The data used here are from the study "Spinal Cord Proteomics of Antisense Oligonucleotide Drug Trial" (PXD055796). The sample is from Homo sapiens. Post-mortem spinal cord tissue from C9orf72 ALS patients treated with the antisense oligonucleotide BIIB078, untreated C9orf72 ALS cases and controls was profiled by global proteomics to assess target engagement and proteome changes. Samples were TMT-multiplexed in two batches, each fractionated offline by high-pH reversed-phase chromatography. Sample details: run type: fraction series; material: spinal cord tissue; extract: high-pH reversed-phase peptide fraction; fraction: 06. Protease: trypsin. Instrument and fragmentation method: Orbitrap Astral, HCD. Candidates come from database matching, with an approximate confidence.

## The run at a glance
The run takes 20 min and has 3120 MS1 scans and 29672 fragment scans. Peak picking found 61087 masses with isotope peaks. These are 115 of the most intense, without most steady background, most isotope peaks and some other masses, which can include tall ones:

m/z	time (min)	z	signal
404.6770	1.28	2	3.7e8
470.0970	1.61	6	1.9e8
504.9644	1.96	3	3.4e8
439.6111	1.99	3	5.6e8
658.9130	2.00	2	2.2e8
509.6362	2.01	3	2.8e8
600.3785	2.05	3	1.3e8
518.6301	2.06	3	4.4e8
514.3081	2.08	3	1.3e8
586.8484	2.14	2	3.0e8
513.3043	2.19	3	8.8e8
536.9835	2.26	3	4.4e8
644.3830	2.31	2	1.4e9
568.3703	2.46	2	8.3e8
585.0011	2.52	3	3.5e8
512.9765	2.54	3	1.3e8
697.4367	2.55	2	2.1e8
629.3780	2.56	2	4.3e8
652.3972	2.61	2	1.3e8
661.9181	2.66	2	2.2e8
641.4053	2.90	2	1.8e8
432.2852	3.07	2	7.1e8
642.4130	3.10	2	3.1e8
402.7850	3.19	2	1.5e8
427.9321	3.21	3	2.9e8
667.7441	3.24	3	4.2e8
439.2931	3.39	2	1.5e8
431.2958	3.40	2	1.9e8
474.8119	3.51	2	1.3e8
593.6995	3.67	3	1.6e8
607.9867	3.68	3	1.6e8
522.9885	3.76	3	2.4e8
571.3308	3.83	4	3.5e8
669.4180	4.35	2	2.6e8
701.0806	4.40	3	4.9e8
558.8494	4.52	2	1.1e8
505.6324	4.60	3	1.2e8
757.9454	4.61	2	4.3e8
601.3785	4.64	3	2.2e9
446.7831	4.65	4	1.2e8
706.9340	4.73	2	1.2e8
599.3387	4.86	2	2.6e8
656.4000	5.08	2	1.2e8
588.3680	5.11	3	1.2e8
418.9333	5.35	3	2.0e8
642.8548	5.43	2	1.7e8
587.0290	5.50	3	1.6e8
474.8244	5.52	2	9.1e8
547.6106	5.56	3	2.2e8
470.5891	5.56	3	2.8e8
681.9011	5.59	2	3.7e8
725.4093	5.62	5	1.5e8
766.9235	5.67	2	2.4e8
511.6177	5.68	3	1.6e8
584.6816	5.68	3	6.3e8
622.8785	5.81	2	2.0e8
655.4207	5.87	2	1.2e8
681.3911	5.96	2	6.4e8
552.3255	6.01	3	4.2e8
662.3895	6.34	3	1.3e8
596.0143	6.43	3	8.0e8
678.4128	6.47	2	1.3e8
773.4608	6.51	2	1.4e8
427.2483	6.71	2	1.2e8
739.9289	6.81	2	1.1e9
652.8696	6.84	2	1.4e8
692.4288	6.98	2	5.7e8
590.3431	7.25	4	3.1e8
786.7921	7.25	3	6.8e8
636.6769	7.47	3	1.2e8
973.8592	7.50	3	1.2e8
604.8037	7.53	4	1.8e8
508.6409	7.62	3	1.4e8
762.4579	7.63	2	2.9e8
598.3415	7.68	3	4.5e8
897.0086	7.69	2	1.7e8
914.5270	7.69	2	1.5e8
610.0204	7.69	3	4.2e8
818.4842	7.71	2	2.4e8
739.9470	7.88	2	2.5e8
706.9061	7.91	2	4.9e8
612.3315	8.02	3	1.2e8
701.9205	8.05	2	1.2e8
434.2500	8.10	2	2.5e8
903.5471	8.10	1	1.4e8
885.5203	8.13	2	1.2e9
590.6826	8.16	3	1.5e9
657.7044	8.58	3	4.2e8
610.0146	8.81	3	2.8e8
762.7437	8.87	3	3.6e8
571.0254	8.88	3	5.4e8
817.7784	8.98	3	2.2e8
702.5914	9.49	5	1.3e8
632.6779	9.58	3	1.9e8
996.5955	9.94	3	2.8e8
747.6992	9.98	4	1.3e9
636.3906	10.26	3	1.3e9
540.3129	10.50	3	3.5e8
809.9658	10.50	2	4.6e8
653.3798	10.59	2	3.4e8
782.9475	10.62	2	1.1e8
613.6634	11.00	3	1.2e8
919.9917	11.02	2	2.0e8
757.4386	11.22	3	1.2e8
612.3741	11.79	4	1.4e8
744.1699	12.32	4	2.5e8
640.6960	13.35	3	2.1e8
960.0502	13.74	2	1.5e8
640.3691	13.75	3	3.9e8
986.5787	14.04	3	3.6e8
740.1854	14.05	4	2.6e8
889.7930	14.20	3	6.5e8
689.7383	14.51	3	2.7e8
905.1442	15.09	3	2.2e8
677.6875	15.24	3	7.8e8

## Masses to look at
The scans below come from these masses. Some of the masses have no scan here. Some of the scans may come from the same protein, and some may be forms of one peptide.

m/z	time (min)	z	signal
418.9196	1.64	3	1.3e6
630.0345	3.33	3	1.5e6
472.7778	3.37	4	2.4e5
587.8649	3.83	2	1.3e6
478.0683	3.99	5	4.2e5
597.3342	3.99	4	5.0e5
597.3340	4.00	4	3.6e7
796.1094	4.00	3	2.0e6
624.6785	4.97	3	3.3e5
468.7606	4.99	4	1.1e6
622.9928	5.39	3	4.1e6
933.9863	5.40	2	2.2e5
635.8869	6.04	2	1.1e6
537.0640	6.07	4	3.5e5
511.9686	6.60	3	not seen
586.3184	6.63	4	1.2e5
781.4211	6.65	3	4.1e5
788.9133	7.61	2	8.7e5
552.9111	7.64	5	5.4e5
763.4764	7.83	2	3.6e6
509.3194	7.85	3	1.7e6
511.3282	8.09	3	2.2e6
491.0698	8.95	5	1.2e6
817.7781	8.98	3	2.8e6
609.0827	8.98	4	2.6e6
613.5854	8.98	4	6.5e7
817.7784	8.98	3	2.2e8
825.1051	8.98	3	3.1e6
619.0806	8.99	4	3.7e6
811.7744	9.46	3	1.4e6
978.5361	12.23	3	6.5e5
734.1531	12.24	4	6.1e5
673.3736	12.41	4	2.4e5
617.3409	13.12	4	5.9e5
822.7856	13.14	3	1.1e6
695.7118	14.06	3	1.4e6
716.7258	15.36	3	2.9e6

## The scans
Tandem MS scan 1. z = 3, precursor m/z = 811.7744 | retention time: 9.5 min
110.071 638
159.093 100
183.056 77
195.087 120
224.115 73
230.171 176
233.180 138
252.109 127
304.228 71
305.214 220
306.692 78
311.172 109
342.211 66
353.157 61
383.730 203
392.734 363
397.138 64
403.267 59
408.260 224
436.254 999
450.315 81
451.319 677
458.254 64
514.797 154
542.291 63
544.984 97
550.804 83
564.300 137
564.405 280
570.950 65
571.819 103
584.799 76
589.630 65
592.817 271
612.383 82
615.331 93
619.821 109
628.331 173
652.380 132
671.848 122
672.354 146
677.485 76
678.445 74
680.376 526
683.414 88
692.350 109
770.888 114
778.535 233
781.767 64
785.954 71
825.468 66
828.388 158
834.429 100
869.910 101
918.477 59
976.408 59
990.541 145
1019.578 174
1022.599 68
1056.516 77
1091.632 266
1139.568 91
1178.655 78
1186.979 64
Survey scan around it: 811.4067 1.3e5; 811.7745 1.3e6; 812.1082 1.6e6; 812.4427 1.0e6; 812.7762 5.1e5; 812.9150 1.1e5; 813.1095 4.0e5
Explained peaks: 451.319 is y1, 564.405 is y2, 677.485 is y3, 778.535 is y4, 1022.599 is y6, 1091.632 is y7, 1178.655 is y8, 436.254 is b1, 680.376 is b3, 990.541 is b6, 564.300 is b7(2+), 592.817 is b8(2+), 628.331 is b9(2+), 671.848 is b10(2+), 770.888 is b12(2+), 828.388 is b13(2+), 619.821 is b9-17(2+), 869.910 is b14-18(2+), 408.260 is a1, 652.380 is a3, 195.087 is internal HG, 224.115 is internal NH-28, 252.109 is internal NH, 311.172 is internal PVN, 353.157 is internal HGAS, 692.350 is internal PFPVNH, 110.071 is imm H, 305.214 is tag ion, 672.354 is b10(2+) M+1
Proposed sequence: (+304.21)-MPFPVNHGASS(-18.01)EDTLLK(+304.21) (75%); (+304.21)-MPFPVNHGASSE(-18.01)DTLLK(+304.21) (10%); something else (15%)
Source protein: Ubiquitin carboxyl-terminal hydrolase isozyme L1 (UCHL1, P09936)

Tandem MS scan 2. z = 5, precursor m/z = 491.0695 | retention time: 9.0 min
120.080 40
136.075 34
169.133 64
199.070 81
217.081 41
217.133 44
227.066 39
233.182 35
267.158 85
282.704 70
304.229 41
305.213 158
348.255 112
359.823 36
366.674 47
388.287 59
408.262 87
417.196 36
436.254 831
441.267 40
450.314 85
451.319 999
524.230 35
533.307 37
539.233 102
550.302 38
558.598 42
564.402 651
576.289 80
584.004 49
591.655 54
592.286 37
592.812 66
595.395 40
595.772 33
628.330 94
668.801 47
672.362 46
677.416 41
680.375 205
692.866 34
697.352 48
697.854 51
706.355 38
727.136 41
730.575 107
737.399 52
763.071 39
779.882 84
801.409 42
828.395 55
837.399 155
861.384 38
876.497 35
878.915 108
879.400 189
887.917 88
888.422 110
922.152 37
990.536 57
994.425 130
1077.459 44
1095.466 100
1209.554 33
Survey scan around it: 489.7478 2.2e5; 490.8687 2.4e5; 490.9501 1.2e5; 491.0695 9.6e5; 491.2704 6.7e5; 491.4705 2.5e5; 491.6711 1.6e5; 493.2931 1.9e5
Explained peaks: 451.319 is y1, 564.402 is y2, 282.704 is y2(2+), 436.254 is b1, 533.307 is b2, 680.375 is b3, 876.497 is b5, 990.536 is b6, 592.812 is b8(2+), 628.330 is b9(2+), 779.882 is b12(2+), 837.399 is b13(2+), 887.917 is b14(2+), 706.355 is b11-18(2+), 828.395 is b13-18(2+), 878.915 is b14-18(2+), 879.400 is b14-17(2+), 408.262 is a1, 199.070 is internal SE-18, 217.081 is internal SE, 576.289 is internal PVNHGA, 120.080 is imm F, 305.213 is tag ion, 888.422 is b14(2+) M+1
Proposed sequence: (+304.21)-MPFPVNHGASSEDTLLK(+304.21) (99%)
Source protein: Ubiquitin carboxyl-terminal hydrolase isozyme L1 (UCHL1, P09936)

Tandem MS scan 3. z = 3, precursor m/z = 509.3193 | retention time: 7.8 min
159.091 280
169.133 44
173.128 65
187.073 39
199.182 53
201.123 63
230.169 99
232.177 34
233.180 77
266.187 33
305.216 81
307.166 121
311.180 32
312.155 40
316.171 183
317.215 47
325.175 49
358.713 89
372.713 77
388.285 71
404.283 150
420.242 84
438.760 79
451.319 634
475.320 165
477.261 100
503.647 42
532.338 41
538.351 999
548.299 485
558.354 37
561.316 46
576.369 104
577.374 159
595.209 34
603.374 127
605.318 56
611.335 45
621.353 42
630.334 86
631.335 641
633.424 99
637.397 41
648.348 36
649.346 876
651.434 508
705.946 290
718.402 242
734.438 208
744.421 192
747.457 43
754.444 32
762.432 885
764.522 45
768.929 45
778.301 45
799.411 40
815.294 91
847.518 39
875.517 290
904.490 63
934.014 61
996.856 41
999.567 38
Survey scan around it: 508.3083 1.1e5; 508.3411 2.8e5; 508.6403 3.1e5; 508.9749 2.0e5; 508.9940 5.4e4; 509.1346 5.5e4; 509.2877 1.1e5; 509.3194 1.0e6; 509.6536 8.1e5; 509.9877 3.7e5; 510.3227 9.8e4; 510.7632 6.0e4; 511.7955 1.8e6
Explained peaks: 451.319 is y1, 538.351 is y2, 651.434 is y3, 764.522 is y4, 420.242 is b1, 477.261 is b2, 548.299 is b3, 649.346 is b4, 762.432 is b5, 875.517 is b6, 633.424 is y3-18, 317.215 is y3-18(2+), 631.335 is b4-18, 744.421 is b5-18, 621.353 is a4, 734.438 is a5, 847.518 is a6, 503.647 is prec-17(3+), 173.128 is internal LS-28, 201.123 is internal LS, 305.216 is tag ion
Proposed sequence: (+304.21)-DGATLILSK(+304.21) (99%)
Source protein: Plexin-B2 (PLXNB2, O15031)

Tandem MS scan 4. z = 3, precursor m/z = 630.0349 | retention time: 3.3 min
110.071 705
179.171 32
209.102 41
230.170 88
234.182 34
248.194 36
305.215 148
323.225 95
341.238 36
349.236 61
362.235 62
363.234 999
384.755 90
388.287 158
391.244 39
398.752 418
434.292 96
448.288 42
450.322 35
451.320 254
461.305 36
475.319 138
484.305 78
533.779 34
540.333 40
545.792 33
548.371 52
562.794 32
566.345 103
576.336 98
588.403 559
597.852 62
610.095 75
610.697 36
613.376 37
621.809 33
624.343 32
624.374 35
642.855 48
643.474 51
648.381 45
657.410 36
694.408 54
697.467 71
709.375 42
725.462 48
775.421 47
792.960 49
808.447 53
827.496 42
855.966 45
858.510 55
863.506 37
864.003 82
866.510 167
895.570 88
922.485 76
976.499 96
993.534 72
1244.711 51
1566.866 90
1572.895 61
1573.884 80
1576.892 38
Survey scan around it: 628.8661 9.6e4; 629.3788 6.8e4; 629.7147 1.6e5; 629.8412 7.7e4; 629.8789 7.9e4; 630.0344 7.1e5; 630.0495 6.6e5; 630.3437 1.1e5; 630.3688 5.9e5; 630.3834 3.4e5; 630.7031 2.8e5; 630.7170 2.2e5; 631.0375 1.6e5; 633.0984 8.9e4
Explained peaks: 451.320 is y1, 566.345 is y2, 694.408 is y3, 808.447 is y4, 922.485 is y5, 993.534 is y6, 362.235 is b1, 475.319 is b2, 588.403 is b3, 725.462 is b4, 363.234 is b4(2+), 398.752 is b5(2+), 895.570 is b6, 448.288 is b6(2+), 597.852 is b9(2+), 434.292 is y1-17, 976.499 is y6-17, 697.467 is a4, 209.102 is internal HA, 110.071 is imm H, 305.215 is tag ion
Proposed sequence: (+304.21)-GLIHAVANNQDK(+304.21) (99%)
Source protein: Ubiquitin carboxyl-terminal hydrolase isozyme L1 (UCHL1, P09936)

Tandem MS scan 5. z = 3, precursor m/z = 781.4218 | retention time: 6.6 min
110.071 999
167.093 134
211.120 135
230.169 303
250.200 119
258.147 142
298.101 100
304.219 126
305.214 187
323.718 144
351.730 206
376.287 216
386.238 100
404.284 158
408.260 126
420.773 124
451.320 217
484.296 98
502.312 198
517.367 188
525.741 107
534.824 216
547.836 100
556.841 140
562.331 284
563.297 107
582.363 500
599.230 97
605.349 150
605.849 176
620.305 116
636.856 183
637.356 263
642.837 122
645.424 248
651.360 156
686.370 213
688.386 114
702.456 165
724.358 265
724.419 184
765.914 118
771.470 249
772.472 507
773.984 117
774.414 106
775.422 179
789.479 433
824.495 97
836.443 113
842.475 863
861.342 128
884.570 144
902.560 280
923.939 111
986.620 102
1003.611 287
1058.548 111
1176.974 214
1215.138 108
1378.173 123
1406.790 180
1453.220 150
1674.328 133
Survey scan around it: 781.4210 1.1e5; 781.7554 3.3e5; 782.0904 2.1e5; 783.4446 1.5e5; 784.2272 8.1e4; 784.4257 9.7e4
Explained peaks: 451.320 is y1, 582.363 is y2, 842.475 is y4, 404.284 is b1, 517.367 is b2, 645.424 is b3, 702.456 is b4, 789.479 is b5, 902.560 is b6, 1003.611 is b7, 686.370 is b10(2+), 771.470 is b5-18, 562.331 is b8-17(2+), 376.287 is a1, 775.422 is prec-18(3+), 258.147 is internal GSI, 110.071 is imm H, 305.214 is tag ion
Proposed sequence: (+304.21)-VLQGSITHC(+57.02)AEPYMK(+304.21) (99%)
Source protein: Dedicator of cytokinesis protein 9 (DOCK9, Q9BZ29)

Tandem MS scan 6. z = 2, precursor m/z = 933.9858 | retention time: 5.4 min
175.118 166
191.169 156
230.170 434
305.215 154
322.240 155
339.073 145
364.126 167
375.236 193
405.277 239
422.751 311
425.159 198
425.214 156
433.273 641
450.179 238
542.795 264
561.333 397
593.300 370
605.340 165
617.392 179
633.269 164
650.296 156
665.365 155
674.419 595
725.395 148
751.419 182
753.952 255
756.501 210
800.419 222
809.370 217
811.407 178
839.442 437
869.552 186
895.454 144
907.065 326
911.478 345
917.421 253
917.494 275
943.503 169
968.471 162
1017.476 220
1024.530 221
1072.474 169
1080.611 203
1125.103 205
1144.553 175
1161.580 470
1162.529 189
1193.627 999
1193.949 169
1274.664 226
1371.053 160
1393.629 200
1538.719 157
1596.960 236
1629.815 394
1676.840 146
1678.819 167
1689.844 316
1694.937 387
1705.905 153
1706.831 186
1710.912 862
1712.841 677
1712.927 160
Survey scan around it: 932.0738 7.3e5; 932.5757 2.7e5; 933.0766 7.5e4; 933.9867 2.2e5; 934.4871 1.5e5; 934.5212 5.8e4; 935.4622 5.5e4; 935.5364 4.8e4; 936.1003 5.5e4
Explained peaks: 175.118 is y1, 375.236 is y3, 1024.530 is y8, 1161.580 is y9, 1274.664 is y10, 433.273 is b1, 593.300 is b2, 542.795 is b6(2+), 605.340 is y5-18, 1144.553 is y9-17, 405.277 is a1, 305.215 is tag ion
Proposed sequence: (+304.21)-QC(+57.02)IHQLC(+57.02)FTSLR (99%)
Source protein: Microfibrillar-associated protein 5 (MFAP5, Q13361)

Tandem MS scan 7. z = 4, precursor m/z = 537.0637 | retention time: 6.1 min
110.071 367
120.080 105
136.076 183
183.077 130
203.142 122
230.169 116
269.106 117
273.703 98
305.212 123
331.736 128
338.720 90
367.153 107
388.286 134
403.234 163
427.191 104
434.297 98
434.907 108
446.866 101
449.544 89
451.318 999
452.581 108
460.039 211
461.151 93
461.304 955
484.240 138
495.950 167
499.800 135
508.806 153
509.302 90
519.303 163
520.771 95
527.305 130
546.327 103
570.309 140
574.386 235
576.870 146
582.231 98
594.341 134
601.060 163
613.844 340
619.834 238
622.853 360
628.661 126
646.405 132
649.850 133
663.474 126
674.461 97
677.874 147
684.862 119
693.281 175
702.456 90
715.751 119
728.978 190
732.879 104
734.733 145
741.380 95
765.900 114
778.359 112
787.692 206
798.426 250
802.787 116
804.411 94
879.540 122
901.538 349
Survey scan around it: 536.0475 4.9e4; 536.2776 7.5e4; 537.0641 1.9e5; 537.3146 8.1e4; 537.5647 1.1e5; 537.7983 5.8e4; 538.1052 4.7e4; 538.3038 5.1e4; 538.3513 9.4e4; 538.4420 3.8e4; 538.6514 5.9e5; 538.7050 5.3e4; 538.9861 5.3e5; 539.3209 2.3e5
Explained peaks: 451.318 is y1, 663.474 is y3, 879.540 is y5, 508.806 is y6(2+), 622.853 is y8(2+), 461.304 is b2, 574.386 is b3, 702.456 is b4, 901.538 is b6, 798.426 is b12(2+), 434.297 is y1-17, 499.800 is y6-18(2+), 613.844 is y8-18(2+), 677.874 is y9-18(2+), 732.879 is b11-18(2+), 715.751 is prec(3+), 269.106 is internal MH, 582.231 is internal PMHSE, 110.071 is imm H, 305.212 is tag ion
Proposed sequence: (+304.21)-VGLQAQPMHSELVK(+304.21) (99%)
Source protein: Ankyrin-2 (ANK2, Q01484)

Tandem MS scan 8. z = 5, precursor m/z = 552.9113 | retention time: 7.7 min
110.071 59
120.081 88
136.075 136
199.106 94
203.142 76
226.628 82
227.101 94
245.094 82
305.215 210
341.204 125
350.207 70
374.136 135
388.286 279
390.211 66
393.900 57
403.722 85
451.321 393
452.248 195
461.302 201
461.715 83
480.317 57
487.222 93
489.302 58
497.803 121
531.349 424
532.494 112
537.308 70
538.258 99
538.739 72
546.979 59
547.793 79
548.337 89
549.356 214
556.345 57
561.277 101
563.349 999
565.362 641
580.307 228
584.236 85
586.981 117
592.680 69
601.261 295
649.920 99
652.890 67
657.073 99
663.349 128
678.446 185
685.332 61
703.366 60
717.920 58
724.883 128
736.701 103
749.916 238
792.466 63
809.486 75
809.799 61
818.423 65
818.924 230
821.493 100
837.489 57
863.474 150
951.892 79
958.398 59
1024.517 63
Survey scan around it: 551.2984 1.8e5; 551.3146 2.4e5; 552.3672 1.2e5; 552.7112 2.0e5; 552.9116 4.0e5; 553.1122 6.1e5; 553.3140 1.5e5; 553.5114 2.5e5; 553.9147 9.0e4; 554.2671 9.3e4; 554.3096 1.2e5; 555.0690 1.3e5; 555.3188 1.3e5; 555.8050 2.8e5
Explained peaks: 451.321 is y1, 565.362 is y2, 678.446 is y3, 809.486 is y4, 818.423 is y11(2+), 452.248 is b1, 580.307 is b2, 563.349 is b4(2+), 749.916 is b7(2+), 863.474 is b9(2+), 548.337 is y2-17, 792.466 is y4-17, 374.136 is internal PM(+15.99)E, 487.222 is internal PM(+15.99)EI, 601.261 is internal PM(+15.99)EIN, 305.215 is tag ion
Proposed sequence: (+304.21)-M(+15.99)QLK(+304.21)PM(+15.99)EINPEMLNK(+304.21) (99%)
Source protein: Ubiquitin carboxyl-terminal hydrolase isozyme L1 (UCHL1, P09936)

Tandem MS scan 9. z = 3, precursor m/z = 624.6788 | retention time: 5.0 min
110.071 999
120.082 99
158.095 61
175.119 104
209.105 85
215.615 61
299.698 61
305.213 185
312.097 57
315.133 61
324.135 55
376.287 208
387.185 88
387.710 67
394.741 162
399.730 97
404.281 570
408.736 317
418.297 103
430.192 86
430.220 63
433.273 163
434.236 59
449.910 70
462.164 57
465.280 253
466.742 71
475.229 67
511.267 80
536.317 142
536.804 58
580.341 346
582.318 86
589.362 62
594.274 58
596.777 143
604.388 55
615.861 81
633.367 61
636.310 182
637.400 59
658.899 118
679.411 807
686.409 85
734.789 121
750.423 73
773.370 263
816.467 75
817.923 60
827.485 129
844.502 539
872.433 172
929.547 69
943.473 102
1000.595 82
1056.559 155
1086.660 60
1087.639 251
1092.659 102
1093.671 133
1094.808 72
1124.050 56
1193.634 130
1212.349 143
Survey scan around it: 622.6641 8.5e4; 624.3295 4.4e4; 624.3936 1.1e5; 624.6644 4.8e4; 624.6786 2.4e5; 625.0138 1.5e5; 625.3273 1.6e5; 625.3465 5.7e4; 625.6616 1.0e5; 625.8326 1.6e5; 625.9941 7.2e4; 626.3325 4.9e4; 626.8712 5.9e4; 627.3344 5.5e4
Explained peaks: 175.119 is y1, 636.310 is y5, 773.370 is y6, 387.185 is y6(2+), 872.433 is y7, 943.473 is y8, 1056.559 is y9, 433.273 is b1, 580.341 is b2, 679.411 is b3, 816.467 is b4, 408.736 is b4(2+), 929.547 is b5, 465.280 is b5(2+), 1000.595 is b6, 158.095 is y1-17, 399.730 is b4-18(2+), 209.105 is internal HA, 110.071 is imm H, 120.082 is imm F, 305.213 is tag ion
Proposed sequence: (+304.21)-QFVHLAVHAENFR (99%)
Source protein: TBC1 domain family member 24 (TBC1D24, Q9ULP9)

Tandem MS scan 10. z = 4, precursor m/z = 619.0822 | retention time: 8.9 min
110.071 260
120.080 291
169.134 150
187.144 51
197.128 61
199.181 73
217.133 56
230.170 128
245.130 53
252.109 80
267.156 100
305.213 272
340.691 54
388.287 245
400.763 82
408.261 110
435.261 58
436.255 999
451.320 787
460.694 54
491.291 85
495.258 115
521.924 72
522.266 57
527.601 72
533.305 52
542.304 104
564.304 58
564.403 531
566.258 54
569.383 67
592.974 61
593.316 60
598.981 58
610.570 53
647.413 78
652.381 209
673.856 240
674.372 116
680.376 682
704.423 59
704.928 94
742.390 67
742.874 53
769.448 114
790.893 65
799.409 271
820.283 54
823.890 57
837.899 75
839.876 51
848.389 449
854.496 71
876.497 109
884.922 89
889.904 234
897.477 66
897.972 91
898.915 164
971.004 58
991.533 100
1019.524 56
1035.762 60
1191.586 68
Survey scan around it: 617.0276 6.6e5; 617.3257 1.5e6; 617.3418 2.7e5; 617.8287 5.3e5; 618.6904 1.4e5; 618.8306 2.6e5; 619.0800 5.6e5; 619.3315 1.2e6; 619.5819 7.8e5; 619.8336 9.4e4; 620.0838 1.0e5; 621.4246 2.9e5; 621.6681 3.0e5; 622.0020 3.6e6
Compared with scan 2, this peptide measures about 21.99 Da heavier. Shared peaks include that scan's b1, b2, b3, b5, y1 and y2. Moved by the same mass, divided by the ion's charge: scan 2's b13(2+) to 848.389, b14(2+) to 898.915.
Explained peaks: 451.320 is y1, 564.403 is y2, 673.856 is y10(2+), 742.390 is y11(2+), 495.258 is y11(3+), 799.409 is y12(2+), 897.477 is y14(2+), 971.004 is y15(2+), 1019.524 is y16(2+), 436.255 is b1, 533.305 is b2, 680.376 is b3, 876.497 is b5, 564.304 is b7(2+), 848.389 is b13(2+), 898.915 is b14(2+), 790.893 is y12-17(2+), 839.876 is b13-17(2+), 889.904 is b14-18(2+), 408.261 is a1, 652.381 is a3, 169.134 is internal PV-28, 197.128 is internal PV, 217.133 is internal PF-28, 245.130 is internal PF, 252.109 is internal NH, 110.071 is imm H, 120.080 is imm F, 305.213 is tag ion, 897.972 is y14(2+) M+1
Proposed sequence: (+304.21)-MPFPVNHGASSEDTLLK(+304.21) plus a sodium ion in place of a proton (+21.982 Da), site not determined (90%)
Source protein: Ubiquitin carboxyl-terminal hydrolase isozyme L1 (UCHL1, P09936)

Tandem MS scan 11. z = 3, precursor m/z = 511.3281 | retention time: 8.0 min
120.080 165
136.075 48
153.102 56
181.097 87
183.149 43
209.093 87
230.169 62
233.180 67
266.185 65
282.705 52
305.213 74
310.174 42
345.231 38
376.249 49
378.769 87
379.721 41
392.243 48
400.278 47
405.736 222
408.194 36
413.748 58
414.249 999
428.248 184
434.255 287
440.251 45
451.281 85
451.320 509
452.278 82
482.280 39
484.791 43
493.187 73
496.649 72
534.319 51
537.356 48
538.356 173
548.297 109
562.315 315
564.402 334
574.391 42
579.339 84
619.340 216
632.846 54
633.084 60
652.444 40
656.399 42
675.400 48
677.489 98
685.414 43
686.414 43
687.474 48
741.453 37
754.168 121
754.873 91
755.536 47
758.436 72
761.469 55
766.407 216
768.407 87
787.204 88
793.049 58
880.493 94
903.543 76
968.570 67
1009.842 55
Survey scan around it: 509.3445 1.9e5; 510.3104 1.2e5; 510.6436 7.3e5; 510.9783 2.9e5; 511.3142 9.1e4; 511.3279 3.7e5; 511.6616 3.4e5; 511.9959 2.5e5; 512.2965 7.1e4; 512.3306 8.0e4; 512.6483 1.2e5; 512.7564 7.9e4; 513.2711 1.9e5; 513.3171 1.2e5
Explained peaks: 451.320 is y1, 564.402 is y2, 282.705 is y2(2+), 677.489 is y3, 434.255 is b1, 758.436 is b4, 968.570 is b6, 305.213 is tag ion
Proposed sequence: (+304.21)-EPLNPLLK(+304.21) (99%)
Source protein: Protein CC2D2B (CC2D2B, Q6DHV5)

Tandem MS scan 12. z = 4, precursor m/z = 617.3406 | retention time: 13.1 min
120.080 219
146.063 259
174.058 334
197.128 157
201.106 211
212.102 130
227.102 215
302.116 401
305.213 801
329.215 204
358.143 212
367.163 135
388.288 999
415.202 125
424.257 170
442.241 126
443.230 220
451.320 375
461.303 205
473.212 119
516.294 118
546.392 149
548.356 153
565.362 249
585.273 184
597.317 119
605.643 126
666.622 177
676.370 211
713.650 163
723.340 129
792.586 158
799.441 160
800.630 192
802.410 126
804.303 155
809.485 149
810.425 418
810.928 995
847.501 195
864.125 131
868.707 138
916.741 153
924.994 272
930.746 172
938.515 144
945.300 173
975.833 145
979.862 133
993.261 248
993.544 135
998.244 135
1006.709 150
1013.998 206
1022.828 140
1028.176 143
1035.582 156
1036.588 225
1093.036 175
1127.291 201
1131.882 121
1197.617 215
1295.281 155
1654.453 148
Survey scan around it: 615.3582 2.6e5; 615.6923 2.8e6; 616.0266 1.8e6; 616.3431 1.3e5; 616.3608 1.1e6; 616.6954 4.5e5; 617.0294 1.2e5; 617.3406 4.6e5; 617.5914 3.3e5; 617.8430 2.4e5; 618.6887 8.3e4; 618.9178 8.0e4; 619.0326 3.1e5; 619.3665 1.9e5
Against scan 8, this peptide measures about 294.19 Da lighter. Recurring here: scan 8's y1, y2 and y4.
Explained peaks: 451.320 is y1, 565.362 is y2, 809.485 is y4, 1035.582 is y6, 810.425 is y11(2+), 174.058 is b1, 302.116 is b2, 415.202 is b3, 847.501 is b4, 424.257 is b4(2+), 146.063 is a1, 358.143 is internal PME, 585.273 is internal PMEIN, 305.213 is tag ion
Proposed sequence: (+42.01)-MQLK(+304.21)PMEINPEMLNK(+304.21) (99%)
Source protein: Ubiquitin carboxyl-terminal hydrolase isozyme L1 (UCHL1, P09936)

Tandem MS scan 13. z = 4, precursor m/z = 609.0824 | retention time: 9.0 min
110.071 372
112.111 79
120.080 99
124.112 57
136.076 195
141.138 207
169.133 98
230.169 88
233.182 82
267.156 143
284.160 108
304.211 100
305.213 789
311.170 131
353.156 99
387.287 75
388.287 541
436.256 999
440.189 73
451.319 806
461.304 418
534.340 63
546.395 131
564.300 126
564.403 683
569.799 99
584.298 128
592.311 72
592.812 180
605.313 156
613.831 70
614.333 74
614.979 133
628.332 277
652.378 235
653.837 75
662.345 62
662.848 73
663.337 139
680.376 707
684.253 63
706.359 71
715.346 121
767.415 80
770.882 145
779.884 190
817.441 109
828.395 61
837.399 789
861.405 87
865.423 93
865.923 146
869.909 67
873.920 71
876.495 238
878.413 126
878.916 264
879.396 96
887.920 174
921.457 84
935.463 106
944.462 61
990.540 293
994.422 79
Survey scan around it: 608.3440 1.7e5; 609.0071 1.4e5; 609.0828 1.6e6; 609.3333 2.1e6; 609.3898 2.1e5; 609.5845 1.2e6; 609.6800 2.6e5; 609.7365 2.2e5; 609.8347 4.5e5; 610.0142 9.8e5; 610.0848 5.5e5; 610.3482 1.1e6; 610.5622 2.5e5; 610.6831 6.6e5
Explained peaks: -
Proposed sequence: no peptide assigned

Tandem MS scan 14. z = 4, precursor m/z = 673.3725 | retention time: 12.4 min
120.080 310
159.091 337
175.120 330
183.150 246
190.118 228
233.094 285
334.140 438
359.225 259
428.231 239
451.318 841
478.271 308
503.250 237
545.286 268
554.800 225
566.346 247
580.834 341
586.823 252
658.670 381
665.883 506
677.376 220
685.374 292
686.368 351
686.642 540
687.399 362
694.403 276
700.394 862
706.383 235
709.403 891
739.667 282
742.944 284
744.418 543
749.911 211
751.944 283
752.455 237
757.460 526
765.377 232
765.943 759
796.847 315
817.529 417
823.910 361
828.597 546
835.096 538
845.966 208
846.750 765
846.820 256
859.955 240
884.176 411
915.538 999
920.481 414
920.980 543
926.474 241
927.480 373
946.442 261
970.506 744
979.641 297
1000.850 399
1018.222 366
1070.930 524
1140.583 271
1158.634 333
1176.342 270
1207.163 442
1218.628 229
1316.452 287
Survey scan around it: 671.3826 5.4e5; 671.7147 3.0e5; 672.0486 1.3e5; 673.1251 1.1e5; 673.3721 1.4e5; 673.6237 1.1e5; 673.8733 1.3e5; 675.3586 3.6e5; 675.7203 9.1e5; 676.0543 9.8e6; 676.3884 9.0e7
Explained peaks: 451.318 is y1, 566.346 is y2, 694.403 is y3, 580.834 is b8(2+), 665.883 is b10(2+), 709.403 is b11(2+), 765.943 is b12(2+), 677.376 is y3-17, 700.394 is b11-18(2+)
Proposed sequence: (+304.21)-RDLVLSGDLGSLYAMTQDK(+304.21) (90%)
Source protein: Plexin-B2 (PLXNB2, O15031)

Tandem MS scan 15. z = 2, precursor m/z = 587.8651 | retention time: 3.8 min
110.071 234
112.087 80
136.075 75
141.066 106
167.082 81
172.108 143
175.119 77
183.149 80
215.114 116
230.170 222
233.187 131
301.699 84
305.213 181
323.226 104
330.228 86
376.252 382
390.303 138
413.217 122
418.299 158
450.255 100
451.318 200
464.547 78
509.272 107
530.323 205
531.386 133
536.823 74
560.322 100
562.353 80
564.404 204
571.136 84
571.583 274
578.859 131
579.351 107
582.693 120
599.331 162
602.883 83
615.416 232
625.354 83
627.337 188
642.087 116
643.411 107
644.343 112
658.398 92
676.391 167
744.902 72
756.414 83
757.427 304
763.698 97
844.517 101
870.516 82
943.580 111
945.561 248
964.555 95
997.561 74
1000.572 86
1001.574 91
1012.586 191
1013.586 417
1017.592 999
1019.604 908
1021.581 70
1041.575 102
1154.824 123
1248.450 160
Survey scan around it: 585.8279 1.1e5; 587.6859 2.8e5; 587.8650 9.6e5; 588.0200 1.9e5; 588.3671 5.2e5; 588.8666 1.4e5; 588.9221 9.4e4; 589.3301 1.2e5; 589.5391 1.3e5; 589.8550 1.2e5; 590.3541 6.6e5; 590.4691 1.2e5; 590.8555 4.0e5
Explained peaks: 175.119 is y1, 644.343 is y7, 757.427 is y8, 418.299 is b1, 531.386 is b2, 844.517 is b6, 943.580 is b7, 215.114 is y2-17, 390.303 is a1, 578.859 is prec-18(2+), 579.351 is prec-17(2+), 112.087 is imm R-17, 305.213 is tag ion
Proposed sequence: (+304.21)-LIGAQGVGR (70%); something else (30%)
Source protein: Protein PALS2 (PALS2, Q9NZW5) (or a close relative), if the peptide is right

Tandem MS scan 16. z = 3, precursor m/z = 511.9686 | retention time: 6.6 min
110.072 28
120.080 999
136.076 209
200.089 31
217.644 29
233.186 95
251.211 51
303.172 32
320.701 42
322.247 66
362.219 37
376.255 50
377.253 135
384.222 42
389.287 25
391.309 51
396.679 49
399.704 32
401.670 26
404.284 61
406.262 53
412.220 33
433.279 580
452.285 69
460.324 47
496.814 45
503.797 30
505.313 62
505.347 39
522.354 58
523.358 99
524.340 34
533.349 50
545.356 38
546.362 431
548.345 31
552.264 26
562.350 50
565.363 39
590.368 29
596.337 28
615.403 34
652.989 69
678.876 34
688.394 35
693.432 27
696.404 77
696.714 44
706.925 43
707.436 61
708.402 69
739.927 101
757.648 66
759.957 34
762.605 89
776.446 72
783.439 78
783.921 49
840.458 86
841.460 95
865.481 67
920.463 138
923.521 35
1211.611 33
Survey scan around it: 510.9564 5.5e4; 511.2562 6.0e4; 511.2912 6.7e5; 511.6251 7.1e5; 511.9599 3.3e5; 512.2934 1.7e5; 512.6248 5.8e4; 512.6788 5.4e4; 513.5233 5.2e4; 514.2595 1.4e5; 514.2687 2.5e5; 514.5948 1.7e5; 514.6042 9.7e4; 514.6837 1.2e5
Explained peaks: -
Proposed sequence: unassigned

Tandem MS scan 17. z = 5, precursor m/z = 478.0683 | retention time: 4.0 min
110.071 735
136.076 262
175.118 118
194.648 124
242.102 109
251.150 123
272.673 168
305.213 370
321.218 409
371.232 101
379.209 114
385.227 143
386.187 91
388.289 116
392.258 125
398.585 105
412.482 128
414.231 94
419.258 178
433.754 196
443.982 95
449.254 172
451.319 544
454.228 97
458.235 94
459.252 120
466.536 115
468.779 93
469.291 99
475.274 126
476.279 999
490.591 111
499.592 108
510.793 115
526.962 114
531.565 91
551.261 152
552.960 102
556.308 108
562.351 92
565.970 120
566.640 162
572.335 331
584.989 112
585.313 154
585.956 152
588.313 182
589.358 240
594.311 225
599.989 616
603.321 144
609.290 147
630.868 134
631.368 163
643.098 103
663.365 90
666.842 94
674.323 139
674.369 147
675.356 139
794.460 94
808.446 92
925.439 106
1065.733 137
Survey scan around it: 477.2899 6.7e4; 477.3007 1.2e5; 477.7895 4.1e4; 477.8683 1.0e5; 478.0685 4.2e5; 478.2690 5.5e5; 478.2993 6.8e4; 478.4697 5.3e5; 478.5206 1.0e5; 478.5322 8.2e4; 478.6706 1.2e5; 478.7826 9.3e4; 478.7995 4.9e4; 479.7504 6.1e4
Explained peaks: 451.319 is y1, 808.446 is y4, 675.356 is y9(2+), 599.989 is y13(3+), 419.258 is b1, 476.279 is b2, 589.358 is b3, 526.962 is b12(3+), 603.321 is b14(3+), 562.351 is y2-17, 666.842 is y9-17(2+), 459.252 is b2-17, 572.335 is b3-17, 510.793 is b7-17(2+), 630.868 is b10-18(2+), 631.368 is b10-17(2+), 251.150 is internal LH, 379.209 is internal HVAA, 110.071 is imm H, 136.076 is imm Y, 305.213 is tag ion
Proposed sequence: (+304.21)-NGLTPLHVAAHYDNQK(+304.21) (90%)
Source protein: Ankyrin-2 (ANK2, Q01484)

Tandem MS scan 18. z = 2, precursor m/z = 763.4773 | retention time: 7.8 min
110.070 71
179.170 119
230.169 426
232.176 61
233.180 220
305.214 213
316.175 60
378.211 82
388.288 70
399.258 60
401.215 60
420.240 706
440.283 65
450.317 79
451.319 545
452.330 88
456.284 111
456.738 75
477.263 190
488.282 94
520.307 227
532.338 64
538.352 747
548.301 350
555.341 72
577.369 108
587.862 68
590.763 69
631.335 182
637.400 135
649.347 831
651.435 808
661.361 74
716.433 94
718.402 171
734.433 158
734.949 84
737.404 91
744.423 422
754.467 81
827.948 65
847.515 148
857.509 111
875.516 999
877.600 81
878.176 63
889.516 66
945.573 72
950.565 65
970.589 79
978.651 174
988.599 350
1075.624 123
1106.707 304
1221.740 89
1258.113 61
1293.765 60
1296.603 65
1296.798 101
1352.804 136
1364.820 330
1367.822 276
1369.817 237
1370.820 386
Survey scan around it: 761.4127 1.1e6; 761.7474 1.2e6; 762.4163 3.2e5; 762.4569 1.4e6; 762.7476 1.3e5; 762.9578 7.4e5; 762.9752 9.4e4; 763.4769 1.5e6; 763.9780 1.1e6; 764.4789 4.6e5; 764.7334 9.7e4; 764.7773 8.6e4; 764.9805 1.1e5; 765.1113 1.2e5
Same neutral mass as scan 3, in a different charge state and at about the same time. Shared peaks include scan 3's b1, b2, b3, b4, b6, y1, y2 and y3.
Explained peaks: 451.319 is y1, 538.352 is y2, 651.435 is y3, 877.600 is y5, 978.651 is y6, 1106.707 is y8, 420.240 is b1, 477.263 is b2, 548.301 is b3, 649.347 is b4, 875.516 is b6, 988.599 is b7, 1075.624 is b8, 631.335 is b4-18, 744.423 is b5-18, 857.509 is b6-18, 970.589 is b7-18, 520.307 is a3, 847.515 is a6, 754.467 is prec-18(2+), 399.258 is internal ATLI, 305.214 is tag ion
Proposed sequence: (+304.21)-DGATLILSK(+304.21) (99%)
Source protein: Plexin-B2 (PLXNB2, O15031)

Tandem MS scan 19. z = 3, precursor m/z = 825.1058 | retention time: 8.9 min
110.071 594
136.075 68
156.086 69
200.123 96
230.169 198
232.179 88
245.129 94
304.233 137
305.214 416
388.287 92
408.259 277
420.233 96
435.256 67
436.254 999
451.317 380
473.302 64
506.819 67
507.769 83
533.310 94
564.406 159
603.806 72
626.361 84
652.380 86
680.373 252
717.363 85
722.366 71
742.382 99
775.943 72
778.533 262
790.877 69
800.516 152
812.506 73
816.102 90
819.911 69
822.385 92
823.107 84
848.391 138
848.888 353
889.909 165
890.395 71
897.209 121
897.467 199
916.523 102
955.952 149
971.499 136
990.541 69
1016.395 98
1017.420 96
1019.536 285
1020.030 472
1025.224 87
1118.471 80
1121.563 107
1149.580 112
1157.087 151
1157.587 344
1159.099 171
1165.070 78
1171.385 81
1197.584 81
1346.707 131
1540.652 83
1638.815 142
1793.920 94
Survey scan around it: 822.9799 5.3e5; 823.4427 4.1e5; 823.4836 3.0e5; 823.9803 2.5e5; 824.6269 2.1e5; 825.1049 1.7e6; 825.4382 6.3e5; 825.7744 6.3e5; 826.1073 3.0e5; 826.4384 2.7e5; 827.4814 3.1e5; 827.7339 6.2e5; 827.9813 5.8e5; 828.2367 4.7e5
Same neutral mass as scan 10, in a different charge state and at about the same time. Recurring here: scan 10's b2, b3, b13(2+), y1, y2, y11(2+), y14(2+) and y16(2+).
Explained peaks: 451.317 is y1, 564.406 is y2, 778.533 is y4, 1346.707 is y10, 742.382 is y11(2+), 1793.920 is y14, 897.467 is y14(2+), 1019.536 is y16(2+), 436.254 is b1, 533.310 is b2, 680.373 is b3, 990.541 is b6, 790.877 is b12(2+), 848.391 is b13(2+), 889.909 is b14-18(2+), 890.395 is b14-17(2+), 408.259 is a1, 652.380 is a3, 245.129 is internal PF, 110.071 is imm H, 305.214 is tag ion, 1020.030 is y16(2+) M+1
Proposed sequence: (+304.21)-MPFPVNHGASSEDTLLK(+304.21) plus a sodium ion in place of a proton (+21.982 Da), site not determined (90%)
Source protein: Ubiquitin carboxyl-terminal hydrolase isozyme L1 (UCHL1, P09936)

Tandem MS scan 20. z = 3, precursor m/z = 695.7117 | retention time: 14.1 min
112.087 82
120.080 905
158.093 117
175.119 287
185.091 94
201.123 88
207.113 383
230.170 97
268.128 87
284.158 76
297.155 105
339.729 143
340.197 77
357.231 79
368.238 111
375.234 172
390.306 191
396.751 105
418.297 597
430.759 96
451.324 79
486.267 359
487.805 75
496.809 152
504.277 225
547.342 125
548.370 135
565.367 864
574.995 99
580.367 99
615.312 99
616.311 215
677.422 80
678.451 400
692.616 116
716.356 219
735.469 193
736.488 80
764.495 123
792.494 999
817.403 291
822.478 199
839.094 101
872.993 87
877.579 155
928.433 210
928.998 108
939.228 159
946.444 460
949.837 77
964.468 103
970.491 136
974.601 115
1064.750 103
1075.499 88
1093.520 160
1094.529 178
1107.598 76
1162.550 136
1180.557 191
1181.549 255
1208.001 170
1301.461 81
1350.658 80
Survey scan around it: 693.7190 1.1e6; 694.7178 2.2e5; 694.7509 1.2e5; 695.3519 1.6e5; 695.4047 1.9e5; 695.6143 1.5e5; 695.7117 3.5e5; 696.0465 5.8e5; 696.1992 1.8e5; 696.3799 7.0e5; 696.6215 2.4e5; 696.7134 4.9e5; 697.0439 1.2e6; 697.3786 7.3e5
Explained peaks: -
Proposed sequence: not identified

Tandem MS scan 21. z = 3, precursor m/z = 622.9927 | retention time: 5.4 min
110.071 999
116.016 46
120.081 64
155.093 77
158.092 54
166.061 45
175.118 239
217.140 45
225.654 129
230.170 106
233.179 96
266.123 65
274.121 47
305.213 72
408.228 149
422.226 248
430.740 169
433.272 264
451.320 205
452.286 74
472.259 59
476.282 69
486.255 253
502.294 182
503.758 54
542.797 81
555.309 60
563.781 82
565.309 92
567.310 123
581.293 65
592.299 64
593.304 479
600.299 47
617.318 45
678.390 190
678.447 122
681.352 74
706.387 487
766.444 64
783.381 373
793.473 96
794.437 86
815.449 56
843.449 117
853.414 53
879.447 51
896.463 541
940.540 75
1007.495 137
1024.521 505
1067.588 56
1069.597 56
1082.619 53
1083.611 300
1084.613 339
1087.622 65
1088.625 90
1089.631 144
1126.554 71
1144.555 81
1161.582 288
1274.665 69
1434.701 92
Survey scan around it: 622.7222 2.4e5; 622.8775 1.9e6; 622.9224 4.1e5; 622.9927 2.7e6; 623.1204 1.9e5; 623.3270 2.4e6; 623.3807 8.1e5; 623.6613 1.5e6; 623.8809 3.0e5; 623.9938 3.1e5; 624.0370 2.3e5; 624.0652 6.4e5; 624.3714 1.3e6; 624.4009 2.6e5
Same neutral mass as scan 6, at another charge and at about the same time. Recurring here: scan 6's b1, b2, b6(2+), y1, y8, y9 and y10.
Explained peaks: 175.118 is y1, 476.282 is y4, 783.381 is y6, 896.463 is y7, 1024.521 is y8, 1161.582 is y9, 581.293 is y9(2+), 1274.665 is y10, 1434.701 is y11, 433.272 is b1, 593.304 is b2, 706.387 is b3, 843.449 is b4, 422.226 is b4(2+), 486.255 is b5(2+), 542.797 is b6(2+), 158.092 is y1-17, 1007.495 is y8-17, 503.758 is y8-18(2+), 1144.555 is y9-17, 565.309 is a2, 678.390 is a3, 815.449 is a4, 617.318 is prec-17(3+), 266.123 is internal HQ, 274.121 is internal C(+57.02)I, 110.071 is imm H, 120.081 is imm F, 305.213 is tag ion
Proposed sequence: (+304.21)-QC(+57.02)IHQLC(+57.02)FTSLR (99%)
Source protein: Microfibrillar-associated protein 5 (MFAP5, Q13361)

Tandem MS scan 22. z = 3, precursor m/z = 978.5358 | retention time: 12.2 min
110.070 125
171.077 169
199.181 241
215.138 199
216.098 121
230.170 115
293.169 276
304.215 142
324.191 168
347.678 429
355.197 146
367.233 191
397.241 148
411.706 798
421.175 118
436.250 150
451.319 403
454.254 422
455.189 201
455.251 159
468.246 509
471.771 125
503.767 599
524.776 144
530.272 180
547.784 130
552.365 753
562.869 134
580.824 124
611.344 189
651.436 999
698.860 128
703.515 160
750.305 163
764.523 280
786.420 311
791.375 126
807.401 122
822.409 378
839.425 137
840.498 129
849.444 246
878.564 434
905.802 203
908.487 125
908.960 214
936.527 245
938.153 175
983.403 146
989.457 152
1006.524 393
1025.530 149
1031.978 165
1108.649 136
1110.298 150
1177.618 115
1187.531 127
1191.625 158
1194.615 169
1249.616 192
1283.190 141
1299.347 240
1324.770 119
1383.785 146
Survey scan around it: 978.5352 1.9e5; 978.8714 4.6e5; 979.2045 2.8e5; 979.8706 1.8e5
Explained peaks: 451.319 is y1, 552.365 is y2, 651.436 is y3, 764.523 is y4, 878.564 is y5, 1108.649 is y7, 822.409 is b4, 1006.524 is b6, 1194.615 is b8
Proposed sequence: (+304.21)-NQM(+15.99)QIASTLLNYGAETNIVTK(+304.21) (90%)
Source protein: Ankyrin-2 (ANK2, Q01484)

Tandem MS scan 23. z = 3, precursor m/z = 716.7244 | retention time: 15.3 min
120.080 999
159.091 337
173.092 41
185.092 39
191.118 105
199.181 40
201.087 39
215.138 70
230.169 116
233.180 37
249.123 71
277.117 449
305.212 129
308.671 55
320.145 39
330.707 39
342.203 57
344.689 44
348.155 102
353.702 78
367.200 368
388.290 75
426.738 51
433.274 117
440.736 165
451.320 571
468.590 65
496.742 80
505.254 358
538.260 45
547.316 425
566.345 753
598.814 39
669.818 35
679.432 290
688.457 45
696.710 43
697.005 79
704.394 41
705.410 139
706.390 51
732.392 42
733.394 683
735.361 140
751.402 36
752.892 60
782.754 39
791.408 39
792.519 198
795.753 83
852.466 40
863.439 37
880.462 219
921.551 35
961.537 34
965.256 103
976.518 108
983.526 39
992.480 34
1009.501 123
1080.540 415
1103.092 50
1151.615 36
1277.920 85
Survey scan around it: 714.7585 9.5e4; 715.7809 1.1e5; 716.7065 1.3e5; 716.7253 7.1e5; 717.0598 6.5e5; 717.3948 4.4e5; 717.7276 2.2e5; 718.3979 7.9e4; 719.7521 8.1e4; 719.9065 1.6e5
Explained peaks: 451.320 is y1, 566.345 is y2, 679.432 is y3, 792.519 is y4, 921.551 is y5, 433.274 is b1, 547.316 is b2, 733.394 is b3, 880.462 is b4, 1009.501 is b5, 1080.540 is b6, 863.439 is b4-17, 992.480 is b5-17, 852.466 is a4, 173.092 is internal EA-28, 201.087 is internal EA, 249.123 is internal FE-28, 277.117 is internal FE, 342.203 is internal ILD, 348.155 is internal FEA, 120.080 is imm F, 159.091 is imm W, 305.212 is tag ion
Proposed sequence: (+304.21)-QNWFEAFEILDK(+304.21) (99%)
Source protein: Probable serine carboxypeptidase CPVL (CPVL, Q9H3G5)

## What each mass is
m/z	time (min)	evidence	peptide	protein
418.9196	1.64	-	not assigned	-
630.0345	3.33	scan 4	(+304.21)-GLIHAVANNQDK(+304.21)	UCHL1
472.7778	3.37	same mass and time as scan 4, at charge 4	(+304.21)-GLIHAVANNQDK(+304.21)	UCHL1
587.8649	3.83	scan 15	(+304.21)-LIGAQGVGR (uncertain)	PALS2 (or a close relative), if the peptide is right
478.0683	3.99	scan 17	(+304.21)-NGLTPLHVAAHYDNQK(+304.21)	ANK2
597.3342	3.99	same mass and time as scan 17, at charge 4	(+304.21)-NGLTPLHVAAHYDNQK(+304.21)	ANK2
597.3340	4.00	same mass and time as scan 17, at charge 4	(+304.21)-NGLTPLHVAAHYDNQK(+304.21)	ANK2
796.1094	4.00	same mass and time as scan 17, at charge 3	(+304.21)-NGLTPLHVAAHYDNQK(+304.21)	ANK2
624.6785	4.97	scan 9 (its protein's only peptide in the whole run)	(+304.21)-QFVHLAVHAENFR	TBC1D24 (rests on one peptide)
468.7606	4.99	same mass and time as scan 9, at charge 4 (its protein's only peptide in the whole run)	(+304.21)-QFVHLAVHAENFR	TBC1D24 (rests on one peptide)
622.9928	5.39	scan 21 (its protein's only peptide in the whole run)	(+304.21)-QC(+57.02)IHQLC(+57.02)FTSLR	MFAP5 (rests on one peptide)
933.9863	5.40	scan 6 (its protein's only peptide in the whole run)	(+304.21)-QC(+57.02)IHQLC(+57.02)FTSLR	MFAP5 (rests on one peptide)
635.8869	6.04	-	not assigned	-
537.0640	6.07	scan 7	(+304.21)-VGLQAQPMHSELVK(+304.21)	ANK2
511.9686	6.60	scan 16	not assigned	-
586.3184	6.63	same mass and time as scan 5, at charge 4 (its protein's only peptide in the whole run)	(+304.21)-VLQGSITHC(+57.02)AEPYMK(+304.21)	DOCK9 (rests on one peptide)
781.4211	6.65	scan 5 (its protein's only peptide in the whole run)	(+304.21)-VLQGSITHC(+57.02)AEPYMK(+304.21)	DOCK9 (rests on one peptide)
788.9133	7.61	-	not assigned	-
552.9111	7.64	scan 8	(+304.21)-M(+15.99)QLK(+304.21)PM(+15.99)EINPEMLNK(+304.21)	UCHL1
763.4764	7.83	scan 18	(+304.21)-DGATLILSK(+304.21)	PLXNB2
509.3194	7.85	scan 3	(+304.21)-DGATLILSK(+304.21)	PLXNB2
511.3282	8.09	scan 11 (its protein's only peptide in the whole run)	(+304.21)-EPLNPLLK(+304.21)	CC2D2B (rests on one peptide)
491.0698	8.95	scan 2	(+304.21)-MPFPVNHGASSEDTLLK(+304.21)	UCHL1
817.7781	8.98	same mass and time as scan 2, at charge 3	(+304.21)-MPFPVNHGASSEDTLLK(+304.21)	UCHL1
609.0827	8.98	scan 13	not assigned	-
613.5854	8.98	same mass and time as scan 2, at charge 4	(+304.21)-MPFPVNHGASSEDTLLK(+304.21)	UCHL1
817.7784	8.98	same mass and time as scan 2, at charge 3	(+304.21)-MPFPVNHGASSEDTLLK(+304.21)	UCHL1
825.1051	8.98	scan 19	(+304.21)-MPFPVNHGASSEDTLLK(+304.21), carrying a sodium ion in place of a proton (+21.982 Da) at an undetermined site	UCHL1
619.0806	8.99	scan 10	(+304.21)-MPFPVNHGASSEDTLLK(+304.21) + a sodium ion in place of a proton (+21.982 Da) (site open)	UCHL1
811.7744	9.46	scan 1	(+304.21)-MPFPVNHGASS(-18.01)EDTLLK(+304.21) (site uncertain)	UCHL1
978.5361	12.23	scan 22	(+304.21)-NQM(+15.99)QIASTLLNYGAETNIVTK(+304.21)	ANK2
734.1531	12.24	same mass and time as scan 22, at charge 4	(+304.21)-NQM(+15.99)QIASTLLNYGAETNIVTK(+304.21)	ANK2
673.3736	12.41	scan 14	(+304.21)-RDLVLSGDLGSLYAMTQDK(+304.21)	PLXNB2
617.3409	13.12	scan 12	(+42.01)-MQLK(+304.21)PMEINPEMLNK(+304.21)	UCHL1
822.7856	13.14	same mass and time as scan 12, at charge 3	(+42.01)-MQLK(+304.21)PMEINPEMLNK(+304.21)	UCHL1
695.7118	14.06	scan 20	not assigned	-
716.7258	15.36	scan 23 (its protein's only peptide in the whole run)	(+304.21)-QNWFEAFEILDK(+304.21)	CPVL (rests on one peptide)

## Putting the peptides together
- Scans 1, 2, 4, 8, 10, 12 and 19: 3 peptides of Ubiquitin carboxyl-terminal hydrolase isozyme L1 (UCHL1, P09936). These scans cover residues 1-15, 94-105 and 179-195 of its 223 residues.
- Scans 3, 14 and 18: 2 peptides of Plexin-B2 (PLXNB2, O15031). These scans cover residues 442-460 and 1552-1560 of its 1838 residues.
- Scans 7, 17 and 22: 3 peptides of Ankyrin-2 (ANK2, Q01484). These scans cover residues 595-610, 640-660 and 1194-1207 of its 3957 residues.